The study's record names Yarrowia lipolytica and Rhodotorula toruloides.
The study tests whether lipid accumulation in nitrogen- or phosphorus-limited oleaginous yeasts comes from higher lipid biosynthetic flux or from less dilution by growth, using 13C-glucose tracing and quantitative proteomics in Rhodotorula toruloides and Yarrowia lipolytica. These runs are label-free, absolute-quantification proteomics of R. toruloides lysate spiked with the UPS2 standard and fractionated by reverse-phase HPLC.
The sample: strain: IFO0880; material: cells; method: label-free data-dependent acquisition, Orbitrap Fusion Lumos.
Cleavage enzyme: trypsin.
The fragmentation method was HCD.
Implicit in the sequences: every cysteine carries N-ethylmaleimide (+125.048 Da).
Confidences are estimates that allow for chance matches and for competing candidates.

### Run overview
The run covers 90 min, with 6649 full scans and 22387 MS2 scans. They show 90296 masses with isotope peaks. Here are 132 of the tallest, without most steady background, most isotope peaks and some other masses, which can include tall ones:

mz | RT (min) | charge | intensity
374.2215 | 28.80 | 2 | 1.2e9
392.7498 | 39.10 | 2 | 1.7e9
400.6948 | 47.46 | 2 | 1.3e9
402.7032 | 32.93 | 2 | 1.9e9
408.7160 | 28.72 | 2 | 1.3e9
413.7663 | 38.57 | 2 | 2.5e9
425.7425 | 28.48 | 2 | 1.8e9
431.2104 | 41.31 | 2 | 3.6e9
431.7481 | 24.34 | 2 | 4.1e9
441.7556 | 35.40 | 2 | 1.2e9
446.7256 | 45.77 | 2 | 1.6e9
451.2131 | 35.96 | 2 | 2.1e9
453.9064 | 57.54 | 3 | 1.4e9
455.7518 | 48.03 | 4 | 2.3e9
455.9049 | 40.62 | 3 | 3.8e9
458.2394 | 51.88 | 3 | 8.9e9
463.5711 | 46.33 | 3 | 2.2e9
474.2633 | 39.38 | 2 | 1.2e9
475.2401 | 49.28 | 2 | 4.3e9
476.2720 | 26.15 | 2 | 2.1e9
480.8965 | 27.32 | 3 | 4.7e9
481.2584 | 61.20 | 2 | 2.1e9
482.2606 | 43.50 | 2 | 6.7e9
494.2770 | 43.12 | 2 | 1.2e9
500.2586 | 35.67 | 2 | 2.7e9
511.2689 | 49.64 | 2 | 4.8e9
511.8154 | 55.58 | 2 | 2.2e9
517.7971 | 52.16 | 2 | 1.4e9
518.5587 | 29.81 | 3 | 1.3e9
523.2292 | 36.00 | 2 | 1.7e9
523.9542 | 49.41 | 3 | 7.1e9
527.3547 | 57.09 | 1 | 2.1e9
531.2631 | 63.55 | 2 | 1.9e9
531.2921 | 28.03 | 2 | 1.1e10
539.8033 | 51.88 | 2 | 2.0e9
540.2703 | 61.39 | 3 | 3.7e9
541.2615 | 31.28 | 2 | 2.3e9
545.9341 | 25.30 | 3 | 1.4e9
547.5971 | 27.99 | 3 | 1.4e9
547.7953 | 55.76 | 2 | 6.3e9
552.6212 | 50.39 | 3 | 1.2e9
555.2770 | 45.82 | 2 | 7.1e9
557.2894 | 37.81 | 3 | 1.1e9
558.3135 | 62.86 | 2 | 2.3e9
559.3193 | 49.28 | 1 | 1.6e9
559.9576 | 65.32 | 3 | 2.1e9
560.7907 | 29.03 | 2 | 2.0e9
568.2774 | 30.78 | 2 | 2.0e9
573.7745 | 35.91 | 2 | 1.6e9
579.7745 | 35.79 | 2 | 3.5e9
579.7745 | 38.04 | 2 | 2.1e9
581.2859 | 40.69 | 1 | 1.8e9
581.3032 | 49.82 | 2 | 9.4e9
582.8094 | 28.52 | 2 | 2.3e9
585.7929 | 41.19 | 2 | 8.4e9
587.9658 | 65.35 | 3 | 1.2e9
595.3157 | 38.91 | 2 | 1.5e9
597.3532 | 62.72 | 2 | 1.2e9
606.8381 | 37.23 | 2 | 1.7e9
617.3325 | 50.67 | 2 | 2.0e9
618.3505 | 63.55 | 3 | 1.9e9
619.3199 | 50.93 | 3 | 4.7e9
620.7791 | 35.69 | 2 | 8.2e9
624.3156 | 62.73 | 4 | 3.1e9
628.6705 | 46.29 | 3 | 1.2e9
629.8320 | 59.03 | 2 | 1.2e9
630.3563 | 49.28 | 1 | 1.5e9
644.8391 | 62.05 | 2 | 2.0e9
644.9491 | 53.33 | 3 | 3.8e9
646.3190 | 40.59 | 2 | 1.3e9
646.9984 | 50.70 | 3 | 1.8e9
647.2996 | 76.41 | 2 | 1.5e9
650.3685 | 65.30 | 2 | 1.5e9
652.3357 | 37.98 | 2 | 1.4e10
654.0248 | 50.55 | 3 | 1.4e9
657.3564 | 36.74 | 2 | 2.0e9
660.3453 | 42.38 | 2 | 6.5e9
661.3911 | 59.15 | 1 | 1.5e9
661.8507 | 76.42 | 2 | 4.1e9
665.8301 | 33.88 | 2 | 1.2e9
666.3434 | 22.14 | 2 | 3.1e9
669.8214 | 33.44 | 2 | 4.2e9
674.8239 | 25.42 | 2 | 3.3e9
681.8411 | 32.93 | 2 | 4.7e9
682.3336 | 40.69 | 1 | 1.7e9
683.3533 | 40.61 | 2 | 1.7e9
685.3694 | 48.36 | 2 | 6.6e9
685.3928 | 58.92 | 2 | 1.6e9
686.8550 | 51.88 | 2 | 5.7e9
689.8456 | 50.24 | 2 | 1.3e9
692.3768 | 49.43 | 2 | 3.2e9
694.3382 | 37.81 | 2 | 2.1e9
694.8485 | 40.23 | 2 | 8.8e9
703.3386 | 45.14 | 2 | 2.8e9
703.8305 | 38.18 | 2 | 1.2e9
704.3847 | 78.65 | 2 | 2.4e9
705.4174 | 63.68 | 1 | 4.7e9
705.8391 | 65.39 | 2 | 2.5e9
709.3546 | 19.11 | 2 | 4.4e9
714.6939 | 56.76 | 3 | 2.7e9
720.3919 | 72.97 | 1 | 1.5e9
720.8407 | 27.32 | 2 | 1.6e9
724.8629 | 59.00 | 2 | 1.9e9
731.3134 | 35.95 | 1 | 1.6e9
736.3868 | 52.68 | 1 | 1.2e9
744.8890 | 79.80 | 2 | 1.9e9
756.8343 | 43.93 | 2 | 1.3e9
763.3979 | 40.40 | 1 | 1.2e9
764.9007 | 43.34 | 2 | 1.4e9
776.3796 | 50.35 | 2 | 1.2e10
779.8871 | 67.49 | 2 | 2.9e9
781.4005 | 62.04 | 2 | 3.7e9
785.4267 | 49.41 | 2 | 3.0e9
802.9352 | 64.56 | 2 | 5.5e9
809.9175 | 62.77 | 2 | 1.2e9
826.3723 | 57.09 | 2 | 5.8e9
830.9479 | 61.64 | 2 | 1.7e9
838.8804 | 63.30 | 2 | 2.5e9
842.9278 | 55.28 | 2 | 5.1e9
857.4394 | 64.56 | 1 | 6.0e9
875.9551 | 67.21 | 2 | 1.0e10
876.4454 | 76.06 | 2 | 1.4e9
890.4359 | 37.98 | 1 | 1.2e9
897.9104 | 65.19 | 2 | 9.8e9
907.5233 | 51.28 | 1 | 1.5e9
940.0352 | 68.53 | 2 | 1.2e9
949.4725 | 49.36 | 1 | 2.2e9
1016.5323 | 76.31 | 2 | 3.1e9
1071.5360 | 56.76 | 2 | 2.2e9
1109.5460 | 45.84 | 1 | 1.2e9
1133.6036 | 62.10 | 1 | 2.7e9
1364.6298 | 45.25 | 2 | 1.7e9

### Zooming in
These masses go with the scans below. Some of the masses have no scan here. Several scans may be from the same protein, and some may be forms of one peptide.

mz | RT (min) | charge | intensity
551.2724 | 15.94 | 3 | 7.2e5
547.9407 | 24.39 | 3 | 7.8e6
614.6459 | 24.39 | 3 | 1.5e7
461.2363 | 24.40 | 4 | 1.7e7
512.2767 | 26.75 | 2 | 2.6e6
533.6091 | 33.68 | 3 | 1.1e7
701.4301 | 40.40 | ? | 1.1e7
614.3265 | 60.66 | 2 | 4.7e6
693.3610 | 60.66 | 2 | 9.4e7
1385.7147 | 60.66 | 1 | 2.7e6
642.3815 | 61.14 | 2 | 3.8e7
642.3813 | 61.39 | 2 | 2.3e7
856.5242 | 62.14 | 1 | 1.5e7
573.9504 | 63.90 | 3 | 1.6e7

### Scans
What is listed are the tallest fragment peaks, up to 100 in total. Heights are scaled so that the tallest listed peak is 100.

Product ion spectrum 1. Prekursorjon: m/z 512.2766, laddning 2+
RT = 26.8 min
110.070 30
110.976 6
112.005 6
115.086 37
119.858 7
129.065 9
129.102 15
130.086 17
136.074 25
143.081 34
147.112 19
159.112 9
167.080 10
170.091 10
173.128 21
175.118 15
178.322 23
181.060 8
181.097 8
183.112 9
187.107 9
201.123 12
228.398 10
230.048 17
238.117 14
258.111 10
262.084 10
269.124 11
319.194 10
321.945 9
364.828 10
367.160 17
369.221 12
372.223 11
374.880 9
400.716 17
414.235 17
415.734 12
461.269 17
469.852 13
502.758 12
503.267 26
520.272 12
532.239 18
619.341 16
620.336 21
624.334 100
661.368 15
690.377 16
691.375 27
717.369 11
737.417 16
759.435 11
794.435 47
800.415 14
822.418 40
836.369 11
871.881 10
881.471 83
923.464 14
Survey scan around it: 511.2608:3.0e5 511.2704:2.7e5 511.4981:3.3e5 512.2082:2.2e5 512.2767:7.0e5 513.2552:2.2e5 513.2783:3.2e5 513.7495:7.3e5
ID: AASGIYAATAK (very strong, 99%)
Protein: Crossover junction endonuclease MUS81 (FGENESH: predicted gene_9.78, A0A0K3CNW7)
Peak identities: 115.09 [a2], 129.10 [y1-H2O], 130.09 [y1-NH3], 136.07 [imm(Y)], 143.08 [b2], 147.11 [y1], 201.12 [y2-NH3], 269.12 [b4-H2O], 319.19 [y3], 372.22 [y4-H2O], 461.27 [y5], 503.27 [precursor-H2O^2], 624.33 [y6], 737.42 [y7], 794.44 [y8], 881.47 [y9]

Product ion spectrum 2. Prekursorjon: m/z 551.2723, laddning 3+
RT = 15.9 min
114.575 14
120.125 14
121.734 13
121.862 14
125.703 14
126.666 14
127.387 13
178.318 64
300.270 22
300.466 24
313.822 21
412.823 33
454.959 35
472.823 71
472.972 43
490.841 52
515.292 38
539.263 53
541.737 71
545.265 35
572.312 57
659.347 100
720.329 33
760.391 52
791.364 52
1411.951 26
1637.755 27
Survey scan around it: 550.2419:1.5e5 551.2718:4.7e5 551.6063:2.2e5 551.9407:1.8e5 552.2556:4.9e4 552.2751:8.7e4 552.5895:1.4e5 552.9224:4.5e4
ID: SRGSSSTGATTSGPSVGR (strong, 90%)
Protein: Crossover junction endonuclease MUS81 (FGENESH: predicted gene_9.78, A0A0K3CNW7)
Peak identities: 515.29 [y5], 545.27 [precursor-H2O^3], 572.31 [y6], 659.35 [y7], 720.33 [b8], 760.39 [y8], 791.36 [b9]

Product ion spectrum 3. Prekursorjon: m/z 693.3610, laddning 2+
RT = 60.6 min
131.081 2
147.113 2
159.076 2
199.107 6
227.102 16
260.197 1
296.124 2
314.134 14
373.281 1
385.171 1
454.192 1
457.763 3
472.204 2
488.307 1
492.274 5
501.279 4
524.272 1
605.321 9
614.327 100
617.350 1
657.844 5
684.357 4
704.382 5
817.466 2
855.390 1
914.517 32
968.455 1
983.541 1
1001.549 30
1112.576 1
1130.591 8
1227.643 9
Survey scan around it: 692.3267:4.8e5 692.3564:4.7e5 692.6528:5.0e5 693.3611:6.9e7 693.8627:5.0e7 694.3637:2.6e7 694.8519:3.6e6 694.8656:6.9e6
ID: ASPESPISEDLLK (very strong, 99%)
Protein: BY PROTMAP: gi|472584788|gb|EMS22363.1| UDP-glucose:glycoprotein glucosyltransferase [Rhodosporidium toruloides NP11] gi|647401077|emb|CDR47046.1| RHTO0S13e05138g1_1 [Rhodosporidium toruloides] (FGENESH: predicted gene_18.98, A0A0K3CW64)
Peak identities: 131.08 [a2], 147.11 [y1], 159.08 [b2], 199.11 [int(PE-CO)], 227.10 [int(PE)], 260.20 [y2], 296.12 [int(SPE-H2O)], 314.13 [int(SPE)], 373.28 [y3], 385.17 [b4], 454.19 [b5-H2O], 457.76 [y8^2], 472.20 [b5], 488.31 [y4], 492.27 [y9-H2O^2], 501.28 [y9^2], 524.27 [int(PESPI)], 605.32 [y11-H2O^2], 614.33 [y11^2], 617.35 [y5], 657.84 [y12^2], 684.36 [precursor-H2O^2], 704.38 [y6], 817.47 [y7], 914.52 [y8], 983.54 [y9-H2O], 1001.55 [y9], 1112.58 [y10-H2O], 1130.59 [y10], 1227.64 [y11]

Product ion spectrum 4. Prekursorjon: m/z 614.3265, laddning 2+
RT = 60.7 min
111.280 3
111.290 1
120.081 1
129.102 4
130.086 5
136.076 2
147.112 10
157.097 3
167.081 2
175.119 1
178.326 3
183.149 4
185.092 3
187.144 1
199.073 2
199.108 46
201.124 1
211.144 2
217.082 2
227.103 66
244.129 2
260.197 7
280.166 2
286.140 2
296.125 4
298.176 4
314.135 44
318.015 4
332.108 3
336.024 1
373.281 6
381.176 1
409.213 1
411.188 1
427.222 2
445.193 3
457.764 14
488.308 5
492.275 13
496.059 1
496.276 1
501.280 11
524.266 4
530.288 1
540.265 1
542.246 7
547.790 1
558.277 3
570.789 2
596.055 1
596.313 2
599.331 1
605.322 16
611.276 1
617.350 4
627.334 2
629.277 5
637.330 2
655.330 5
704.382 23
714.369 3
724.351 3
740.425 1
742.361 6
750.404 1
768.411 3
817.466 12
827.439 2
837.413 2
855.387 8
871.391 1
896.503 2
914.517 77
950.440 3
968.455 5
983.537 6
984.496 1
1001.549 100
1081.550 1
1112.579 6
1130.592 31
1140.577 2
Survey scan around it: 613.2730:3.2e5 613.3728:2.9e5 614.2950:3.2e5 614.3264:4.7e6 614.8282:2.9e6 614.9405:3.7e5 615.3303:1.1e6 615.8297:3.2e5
Against scan 3, this peptide measures about 158.07 Da lighter. The two peak together, so the shorter may have broken off the longer in the ion source. The peaks in common include that scan's y5, y6, y7, y8, y8^2, y9, y9^2 and y10. Shifted by that mass: that scan's b4 to 227.10 (b2 here), b5 to 314.14 (b3 here).
ID: PESPISEDLLK (very strong, 99%)
Protein: BY PROTMAP: gi|472584788|gb|EMS22363.1| UDP-glucose:glycoprotein glucosyltransferase [Rhodosporidium toruloides NP11] gi|647401077|emb|CDR47046.1| RHTO0S13e05138g1_1 [Rhodosporidium toruloides] (FGENESH: predicted gene_18.98, A0A0K3CW64)
Peak identities: 129.10 [y1-H2O], 130.09 [y1-NH3], 147.11 [y1], 157.10 [int(SP-CO)], 167.08 [int(SP-H2O)], 183.15 [int(PI-CO)], 185.09 [int(SP)], 199.07 [int(ES-H2O)], 199.11 [a2], 201.12 [int(IS)], 211.14 [int(PI)], 217.08 [int(ES)], 227.10 [b2], 260.20 [y2], 280.17 [int(SPI-H2O)], 286.14 [a3], 296.13 [b3-H2O], 298.18 [int(SPI)], 314.14 [b3], 332.11 [int(SED)], 373.28 [y3], 411.19 [b4], 427.22 [int(ESPI)], 445.19 [int(ISED)], 457.76 [y8^2], 488.31 [y4], 492.28 [y9-H2O^2], 496.28 [a5], 501.28 [y9^2], 524.27 [b5], 542.25 [int(PISED)], 605.32 [precursor-H2O^2], 617.35 [y5], 655.33 [int(PISEDL)], 704.38 [y6], 817.47 [y7], 896.50 [y8-H2O], 914.52 [y8], 950.44 [b9-H2O], 968.46 [b9], 983.54 [y9-H2O], 1001.55 [y9], 1081.55 [b10], 1112.58 [y10-H2O], 1130.59 [y10]

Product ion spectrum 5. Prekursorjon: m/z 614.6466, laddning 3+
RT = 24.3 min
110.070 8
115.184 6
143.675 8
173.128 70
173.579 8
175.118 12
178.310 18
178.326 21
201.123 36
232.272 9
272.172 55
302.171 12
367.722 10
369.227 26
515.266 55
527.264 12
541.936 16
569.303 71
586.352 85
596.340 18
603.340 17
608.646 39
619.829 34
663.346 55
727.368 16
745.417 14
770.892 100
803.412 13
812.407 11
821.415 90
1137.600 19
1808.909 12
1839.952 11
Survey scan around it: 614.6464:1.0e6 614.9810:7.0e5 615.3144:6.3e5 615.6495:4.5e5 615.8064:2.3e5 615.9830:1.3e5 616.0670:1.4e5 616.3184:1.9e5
ID: SLTSQSTPASHAAPHPPR (very strong, 99%)
Protein: BY PROTMAP: gi|472584788|gb|EMS22363.1| UDP-glucose:glycoprotein glucosyltransferase [Rhodosporidium toruloides NP11] gi|647401077|emb|CDR47046.1| RHTO0S13e05138g1_1 [Rhodosporidium toruloides] (FGENESH: predicted gene_18.98, A0A0K3CW64)
Peak identities: 110.07 [imm(H)], 173.13 [a2], 175.12 [y1], 201.12 [b2], 272.17 [y2], 302.17 [b3], 369.23 [y3], 569.30 [y11^2], 603.34 [y5], 608.65 [precursor-H2O^3], 619.83 [y12^2], 663.35 [y13^2], 727.37 [y14^2], 745.42 [y7], 770.89 [y15^2], 812.41 [y16-H2O^2], 821.42 [y16^2], 1137.60 [y11]

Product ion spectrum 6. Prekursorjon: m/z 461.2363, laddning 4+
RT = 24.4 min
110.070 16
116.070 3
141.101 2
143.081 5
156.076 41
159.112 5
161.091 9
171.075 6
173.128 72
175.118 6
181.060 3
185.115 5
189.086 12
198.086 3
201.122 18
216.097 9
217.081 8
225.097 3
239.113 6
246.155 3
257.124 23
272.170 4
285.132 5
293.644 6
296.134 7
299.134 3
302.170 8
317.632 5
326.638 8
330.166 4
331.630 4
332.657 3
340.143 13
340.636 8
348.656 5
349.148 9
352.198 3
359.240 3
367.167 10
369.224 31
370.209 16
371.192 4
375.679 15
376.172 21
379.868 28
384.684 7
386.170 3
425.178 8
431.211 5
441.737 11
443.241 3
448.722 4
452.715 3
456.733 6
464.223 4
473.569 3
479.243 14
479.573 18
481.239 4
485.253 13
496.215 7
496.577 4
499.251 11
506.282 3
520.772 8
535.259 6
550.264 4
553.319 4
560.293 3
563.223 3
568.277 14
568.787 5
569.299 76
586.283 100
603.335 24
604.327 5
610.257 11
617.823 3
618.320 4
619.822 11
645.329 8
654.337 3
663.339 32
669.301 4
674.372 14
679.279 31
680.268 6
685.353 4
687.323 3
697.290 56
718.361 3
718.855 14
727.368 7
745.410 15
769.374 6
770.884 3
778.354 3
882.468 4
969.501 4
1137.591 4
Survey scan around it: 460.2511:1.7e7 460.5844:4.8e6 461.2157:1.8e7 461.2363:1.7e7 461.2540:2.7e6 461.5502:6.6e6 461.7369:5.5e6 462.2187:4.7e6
Same neutral mass as scan 5, in a different charge state and at about the same time. Recurring here: that scan's y5, y7, y11, y11^2, y12^2, y13^2, y14^2 and y15^2.
ID: SLTSQSTPASHAAPHPPR (very strong, 99%)
Protein: BY PROTMAP: gi|472584788|gb|EMS22363.1| UDP-glucose:glycoprotein glucosyltransferase [Rhodosporidium toruloides NP11] gi|647401077|emb|CDR47046.1| RHTO0S13e05138g1_1 [Rhodosporidium toruloides] (FGENESH: predicted gene_18.98, A0A0K3CW64)
Peak identities: 110.07 [imm(H)], 143.08 [int(AA)], 161.09 [int(TS-CO)], 171.08 [int(TS-H2O)], 173.13 [a2], 175.12 [y1], 185.12 [y3^2], 189.09 [int(TS)], 198.09 [int(SQ-H2O)], 201.12 [b2], 216.10 [int(SQ)], 225.10 [int(SH)], 272.17 [y2], 296.13 [int(ASH)], 302.17 [b3], 352.20 [y3-NH3], 369.22 [y3], 371.19 [b4-H2O], 379.87 [y11^3], 441.74 [y8^2], 456.73 [precursor-H2O^4], 464.22 [int(PASHA)], 485.25 [y9^2], 499.25 [b5-H2O], 506.28 [y4], 520.77 [y10^2], 535.26 [int(PASHAA)], 560.29 [y11-H2O^2], 569.30 [y11^2], 586.28 [b6-H2O], 603.34 [y5], 619.82 [y12^2], 654.34 [y13-H2O^2], 663.34 [y13^2], 674.37 [y6], 687.32 [b7-H2O], 718.36 [y14-H2O^2], 718.86 [y14-NH3^2], 727.37 [y14^2], 745.41 [y7], 770.88 [y15^2], 882.47 [y8], 969.50 [y9], 1137.59 [y11]

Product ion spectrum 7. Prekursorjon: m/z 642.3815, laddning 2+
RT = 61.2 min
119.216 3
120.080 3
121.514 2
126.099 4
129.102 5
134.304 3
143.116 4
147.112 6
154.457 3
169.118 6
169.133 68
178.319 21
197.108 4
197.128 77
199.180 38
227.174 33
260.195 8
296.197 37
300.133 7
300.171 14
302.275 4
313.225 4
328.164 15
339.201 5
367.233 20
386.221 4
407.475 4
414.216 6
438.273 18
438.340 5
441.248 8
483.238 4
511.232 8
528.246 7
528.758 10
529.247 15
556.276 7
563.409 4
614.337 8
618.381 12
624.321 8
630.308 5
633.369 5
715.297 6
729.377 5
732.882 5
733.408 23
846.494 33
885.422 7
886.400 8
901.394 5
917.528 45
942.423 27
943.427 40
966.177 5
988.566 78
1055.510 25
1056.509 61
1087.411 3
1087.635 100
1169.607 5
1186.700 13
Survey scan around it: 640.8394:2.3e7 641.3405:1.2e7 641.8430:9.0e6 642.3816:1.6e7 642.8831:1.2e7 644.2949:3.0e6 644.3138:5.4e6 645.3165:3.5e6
ID: PVVAAIDSTAVLK (very strong, 99%)
Protein: BY PROTMAP: gi|472584788|gb|EMS22363.1| UDP-glucose:glycoprotein glucosyltransferase [Rhodosporidium toruloides NP11] gi|647401077|emb|CDR47046.1| RHTO0S13e05138g1_1 [Rhodosporidium toruloides] (FGENESH: predicted gene_18.98, A0A0K3CW64)
Peak identities: 129.10 [y1-H2O], 147.11 [y1], 169.13 [a2], 197.13 [b2], 260.20 [y2], 296.20 [b3], 367.23 [b4], 438.27 [b5], 618.38 [y6], 733.41 [y7], 846.49 [y8], 917.53 [y9], 988.57 [y10], 1087.64 [y11], 1186.70 [y12]

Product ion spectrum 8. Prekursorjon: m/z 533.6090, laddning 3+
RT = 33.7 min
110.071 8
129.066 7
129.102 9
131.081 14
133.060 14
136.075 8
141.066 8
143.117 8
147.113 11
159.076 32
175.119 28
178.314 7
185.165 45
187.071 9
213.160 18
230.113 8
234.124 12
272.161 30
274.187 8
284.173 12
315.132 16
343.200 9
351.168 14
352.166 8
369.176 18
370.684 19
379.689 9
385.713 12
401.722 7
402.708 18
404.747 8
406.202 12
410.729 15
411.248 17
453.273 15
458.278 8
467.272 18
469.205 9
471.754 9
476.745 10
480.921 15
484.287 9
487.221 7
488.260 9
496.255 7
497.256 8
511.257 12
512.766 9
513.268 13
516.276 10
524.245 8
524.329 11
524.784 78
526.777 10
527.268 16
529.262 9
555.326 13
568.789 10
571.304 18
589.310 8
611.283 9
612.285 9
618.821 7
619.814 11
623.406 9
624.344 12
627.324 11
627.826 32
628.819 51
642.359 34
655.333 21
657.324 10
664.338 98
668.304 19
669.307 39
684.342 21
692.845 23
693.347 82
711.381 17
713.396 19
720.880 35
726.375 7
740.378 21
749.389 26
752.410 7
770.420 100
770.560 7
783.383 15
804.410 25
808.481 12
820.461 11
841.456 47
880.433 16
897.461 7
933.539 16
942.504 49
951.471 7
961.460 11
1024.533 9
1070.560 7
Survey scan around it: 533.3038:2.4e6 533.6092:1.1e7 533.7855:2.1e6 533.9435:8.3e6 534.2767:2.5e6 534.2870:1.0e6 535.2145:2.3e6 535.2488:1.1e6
ID: TGLADAQTAGASASLHK (very strong, 99%)
Protein: Proteophosphoglycan ppg4 (FGENESH: predicted gene_7.97, A0A0K3CKW8)
Peak identities: 110.07 [imm(H)], 129.07 [int(AG)], 129.10 [y1-H2O], 131.08 [a2], 141.07 [b2-H2O], 147.11 [y1], 159.08 [b2], 187.07 [int(AD)], 230.11 [int(QT)], 272.16 [b3], 284.17 [y2], 315.13 [int(DAQ)], 343.20 [b4], 385.71 [y8^2], 471.75 [y10^2], 480.92 [y15^3], 484.29 [y4], 511.26 [b6-H2O], 526.78 [y11-H2O^2], 527.27 [y11-NH3^2], 529.26 [b6], 555.33 [y5], 571.30 [y12^2], 619.81 [y13-H2O^2], 624.34 [y6-H2O], 628.82 [y13^2], 642.36 [y6], 655.33 [y14-H2O^2], 657.32 [b7], 664.34 [y14^2], 713.40 [y7], 720.88 [y15^2], 740.38 [y16-H2O^2], 749.39 [y16^2], 752.41 [y8-H2O], 770.42 [y8], 841.46 [y9], 942.50 [y10], 1070.56 [y11]

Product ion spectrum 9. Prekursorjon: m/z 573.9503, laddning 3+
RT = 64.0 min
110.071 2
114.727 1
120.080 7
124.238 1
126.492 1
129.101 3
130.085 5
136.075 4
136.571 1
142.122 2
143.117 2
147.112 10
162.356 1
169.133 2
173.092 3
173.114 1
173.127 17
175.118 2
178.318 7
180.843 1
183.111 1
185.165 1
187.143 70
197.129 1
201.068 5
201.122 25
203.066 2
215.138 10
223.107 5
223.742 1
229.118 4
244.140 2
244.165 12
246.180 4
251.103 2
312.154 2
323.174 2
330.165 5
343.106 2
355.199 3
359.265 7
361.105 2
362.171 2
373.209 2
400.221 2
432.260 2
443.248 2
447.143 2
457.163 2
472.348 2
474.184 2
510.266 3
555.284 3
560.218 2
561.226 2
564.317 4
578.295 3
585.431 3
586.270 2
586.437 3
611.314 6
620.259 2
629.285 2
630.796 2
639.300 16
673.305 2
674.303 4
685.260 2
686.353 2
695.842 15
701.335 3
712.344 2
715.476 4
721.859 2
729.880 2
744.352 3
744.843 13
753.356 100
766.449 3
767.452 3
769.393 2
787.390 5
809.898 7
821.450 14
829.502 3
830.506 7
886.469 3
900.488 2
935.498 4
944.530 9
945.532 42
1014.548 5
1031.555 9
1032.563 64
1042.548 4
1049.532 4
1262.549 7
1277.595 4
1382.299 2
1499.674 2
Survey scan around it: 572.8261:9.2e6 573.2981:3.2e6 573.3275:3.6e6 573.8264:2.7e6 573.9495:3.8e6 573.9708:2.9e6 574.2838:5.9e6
ID: TIDLCNNPLTHEPK (very strong, 99%)
Protein: BY PROTMAP: gi|472584788|gb|EMS22363.1| UDP-glucose:glycoprotein glucosyltransferase [Rhodosporidium toruloides NP11] gi|647401077|emb|CDR47046.1| RHTO0S13e05138g1_1 [Rhodosporidium toruloides] (FGENESH: predicted gene_18.98, A0A0K3CW64)
Peak identities: 110.07 [imm(H)], 129.10 [y1-H2O], 130.09 [y1-NH3], 147.11 [y1], 187.14 [a2], 197.13 [b2-H2O], 215.14 [b2], 229.12 [int(ID)], 244.17 [y2], 312.15 [b3-H2O], 330.17 [b3], 343.11 [int(CN)], 355.20 [y3-H2O], 373.21 [y3], 443.25 [b4], 510.27 [y4], 578.30 [int(PLTHE)], 611.31 [y5], 639.30 [y10^2], 695.84 [y11^2], 744.35 [y12-H2O^2], 744.84 [y12-NH3^2], 753.36 [y12^2], 809.90 [y13^2], 821.45 [y7], 935.50 [y8], 1049.53 [y9], 1277.60 [y10]
Likely co-fragmented peptide: ISDDELILVK, 2+, precursor 572.83. Ions: 201.12 [b2], 246.18 [y2], 359.27 [y3], 472.35 [y4], 560.22 [b5], 585.43 [y5], 673.31 [b6], 829.50 [y7], 944.53 [y8], 1031.56 [y9]

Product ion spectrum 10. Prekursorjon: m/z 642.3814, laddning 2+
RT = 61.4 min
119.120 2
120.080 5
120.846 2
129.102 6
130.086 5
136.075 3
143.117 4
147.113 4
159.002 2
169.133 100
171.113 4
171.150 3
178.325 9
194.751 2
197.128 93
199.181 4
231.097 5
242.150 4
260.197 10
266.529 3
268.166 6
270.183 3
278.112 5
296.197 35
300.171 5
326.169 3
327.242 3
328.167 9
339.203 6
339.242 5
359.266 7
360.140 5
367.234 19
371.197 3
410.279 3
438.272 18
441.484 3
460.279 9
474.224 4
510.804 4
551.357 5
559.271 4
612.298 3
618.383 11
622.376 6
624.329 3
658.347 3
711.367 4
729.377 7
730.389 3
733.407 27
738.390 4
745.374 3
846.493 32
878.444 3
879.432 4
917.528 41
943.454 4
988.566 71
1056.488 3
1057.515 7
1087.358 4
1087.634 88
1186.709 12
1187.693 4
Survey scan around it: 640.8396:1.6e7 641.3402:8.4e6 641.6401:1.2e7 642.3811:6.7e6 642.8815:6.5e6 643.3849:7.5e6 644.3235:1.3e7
Same precursor as scan 7 and at about the same time. Shared peaks include that scan's y2, y6, y7, y8, y9, y10, y11 and y12.
ID: PVVAAIDSTAVLK (very strong, 99%)
Protein: BY PROTMAP: gi|472584788|gb|EMS22363.1| UDP-glucose:glycoprotein glucosyltransferase [Rhodosporidium toruloides NP11] gi|647401077|emb|CDR47046.1| RHTO0S13e05138g1_1 [Rhodosporidium toruloides] (FGENESH: predicted gene_18.98, A0A0K3CW64)
Peak identities: 129.10 [y1-H2O], 130.09 [y1-NH3], 143.12 [int(VA-CO)], 147.11 [y1], 169.13 [a2], 171.11 [int(VA)], 197.13 [b2], 242.15 [int(VAA)], 260.20 [y2], 270.18 [int(VVA)], 296.20 [b3], 359.27 [y3], 367.23 [b4], 410.28 [a5], 438.27 [b5], 551.36 [b6], 618.38 [y6], 733.41 [y7], 846.49 [y8], 917.53 [y9], 988.57 [y10], 1087.63 [y11], 1186.71 [y12]

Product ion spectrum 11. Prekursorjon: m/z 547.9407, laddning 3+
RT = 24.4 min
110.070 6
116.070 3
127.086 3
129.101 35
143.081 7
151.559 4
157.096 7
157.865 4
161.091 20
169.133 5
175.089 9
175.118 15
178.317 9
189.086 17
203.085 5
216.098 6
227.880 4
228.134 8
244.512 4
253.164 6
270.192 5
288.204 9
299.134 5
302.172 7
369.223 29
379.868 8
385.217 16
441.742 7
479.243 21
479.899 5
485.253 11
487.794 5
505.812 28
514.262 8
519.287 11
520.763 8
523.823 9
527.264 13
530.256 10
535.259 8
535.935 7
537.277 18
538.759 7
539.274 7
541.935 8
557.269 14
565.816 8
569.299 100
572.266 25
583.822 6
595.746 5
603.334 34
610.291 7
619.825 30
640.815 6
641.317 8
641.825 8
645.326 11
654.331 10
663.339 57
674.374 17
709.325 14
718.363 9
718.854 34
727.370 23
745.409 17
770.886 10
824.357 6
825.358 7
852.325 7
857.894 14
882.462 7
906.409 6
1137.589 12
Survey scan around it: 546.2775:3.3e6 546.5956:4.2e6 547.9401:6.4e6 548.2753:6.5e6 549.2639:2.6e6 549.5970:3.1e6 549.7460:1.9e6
Relative to scan 6, this peptide measures about 200.12 Da lighter. The two peak together, so the shorter may have broken off the longer in the ion source. Shared peaks include scan 6's y9^2, y10^2, y11, y11^2, y12^2, y13^2, y14^2 and y15^2.
ID: TSQSTPASHAAPHPPR (very strong, 99%)
Protein: BY PROTMAP: gi|472584788|gb|EMS22363.1| UDP-glucose:glycoprotein glucosyltransferase [Rhodosporidium toruloides NP11] gi|647401077|emb|CDR47046.1| RHTO0S13e05138g1_1 [Rhodosporidium toruloides] (FGENESH: predicted gene_18.98, A0A0K3CW64)
Peak identities: 110.07 [imm(H)], 143.08 [int(AA)], 161.09 [a2], 175.12 [y1], 189.09 [b2], 216.10 [int(SQ)], 299.13 [b3-H2O], 302.17 [y5^2], 369.22 [y3], 441.74 [y8^2], 485.25 [y9^2], 520.76 [y10^2], 535.26 [int(PASHAA)], 541.94 [precursor-H2O^3], 569.30 [y11^2], 603.33 [y5], 619.83 [y12^2], 654.33 [y13-H2O^2], 663.34 [y13^2], 674.37 [y6], 718.36 [y14-H2O^2], 718.85 [y14-NH3^2], 727.37 [y14^2], 745.41 [y7], 770.89 [y15^2], 882.46 [y8], 1137.59 [y11]

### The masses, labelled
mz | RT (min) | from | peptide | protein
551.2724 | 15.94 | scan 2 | SRGSSSTGATTSGPSVGR | Crossover junction endonuclease MUS81 (A0A0K3CNW7)
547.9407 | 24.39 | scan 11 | TSQSTPASHAAPHPPR | BY PROTMAP: gi|472584788|gb|EMS22363.1| UDP-glucose:glycoprotein glucosyltransferase [Rhodosporidium toruloides NP11] gi|647401077|emb|CDR47046.1| RHTO0S13e05138g1_1 [Rhodosporidium toruloides] (A0A0K3CW64)
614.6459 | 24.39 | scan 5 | SLTSQSTPASHAAPHPPR | BY PROTMAP: gi|472584788|gb|EMS22363.1| UDP-glucose:glycoprotein glucosyltransferase [Rhodosporidium toruloides NP11] gi|647401077|emb|CDR47046.1| RHTO0S13e05138g1_1 [Rhodosporidium toruloides] (A0A0K3CW64)
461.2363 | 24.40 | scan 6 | SLTSQSTPASHAAPHPPR | BY PROTMAP: gi|472584788|gb|EMS22363.1| UDP-glucose:glycoprotein glucosyltransferase [Rhodosporidium toruloides NP11] gi|647401077|emb|CDR47046.1| RHTO0S13e05138g1_1 [Rhodosporidium toruloides] (A0A0K3CW64)
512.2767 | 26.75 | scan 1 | AASGIYAATAK | Crossover junction endonuclease MUS81 (A0A0K3CNW7)
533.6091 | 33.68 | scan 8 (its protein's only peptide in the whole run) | TGLADAQTAGASASLHK | Proteophosphoglycan ppg4 (A0A0K3CKW8) (rests on one peptide)
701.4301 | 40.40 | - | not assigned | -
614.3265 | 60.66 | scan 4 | PESPISEDLLK | BY PROTMAP: gi|472584788|gb|EMS22363.1| UDP-glucose:glycoprotein glucosyltransferase [Rhodosporidium toruloides NP11] gi|647401077|emb|CDR47046.1| RHTO0S13e05138g1_1 [Rhodosporidium toruloides] (A0A0K3CW64)
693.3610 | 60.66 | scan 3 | ASPESPISEDLLK | BY PROTMAP: gi|472584788|gb|EMS22363.1| UDP-glucose:glycoprotein glucosyltransferase [Rhodosporidium toruloides NP11] gi|647401077|emb|CDR47046.1| RHTO0S13e05138g1_1 [Rhodosporidium toruloides] (A0A0K3CW64)
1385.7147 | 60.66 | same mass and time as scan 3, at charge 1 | ASPESPISEDLLK | BY PROTMAP: gi|472584788|gb|EMS22363.1| UDP-glucose:glycoprotein glucosyltransferase [Rhodosporidium toruloides NP11] gi|647401077|emb|CDR47046.1| RHTO0S13e05138g1_1 [Rhodosporidium toruloides] (A0A0K3CW64)
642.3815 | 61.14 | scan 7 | PVVAAIDSTAVLK | BY PROTMAP: gi|472584788|gb|EMS22363.1| UDP-glucose:glycoprotein glucosyltransferase [Rhodosporidium toruloides NP11] gi|647401077|emb|CDR47046.1| RHTO0S13e05138g1_1 [Rhodosporidium toruloides] (A0A0K3CW64)
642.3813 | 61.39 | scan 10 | PVVAAIDSTAVLK | BY PROTMAP: gi|472584788|gb|EMS22363.1| UDP-glucose:glycoprotein glucosyltransferase [Rhodosporidium toruloides NP11] gi|647401077|emb|CDR47046.1| RHTO0S13e05138g1_1 [Rhodosporidium toruloides] (A0A0K3CW64)
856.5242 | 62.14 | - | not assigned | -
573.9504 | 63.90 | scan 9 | TIDLCNNPLTHEPK | BY PROTMAP: gi|472584788|gb|EMS22363.1| UDP-glucose:glycoprotein glucosyltransferase [Rhodosporidium toruloides NP11] gi|647401077|emb|CDR47046.1| RHTO0S13e05138g1_1 [Rhodosporidium toruloides] (A0A0K3CW64)

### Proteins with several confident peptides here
- Scans 1 and 2: 2 peptides of Crossover junction endonuclease MUS81 (FGENESH: predicted gene_9.78, A0A0K3CNW7). These scans cover residues 341-358 and 444-454 of its 1073 residues.
- Scans 3, 4, 5, 6, 7, 9, 10 and 11: 6 peptides of BY PROTMAP: gi|472584788|gb|EMS22363.1| UDP-glucose:glycoprotein glucosyltransferase [Rhodosporidium toruloides NP11] gi|647401077|emb|CDR47046.1| RHTO0S13e05138g1_1 [Rhodosporidium toruloides] (FGENESH: predicted gene_18.98, A0A0K3CW64). These scans cover residues 268-285, 632-644, 996-1008 and 1596-1609 of its 1693 residues.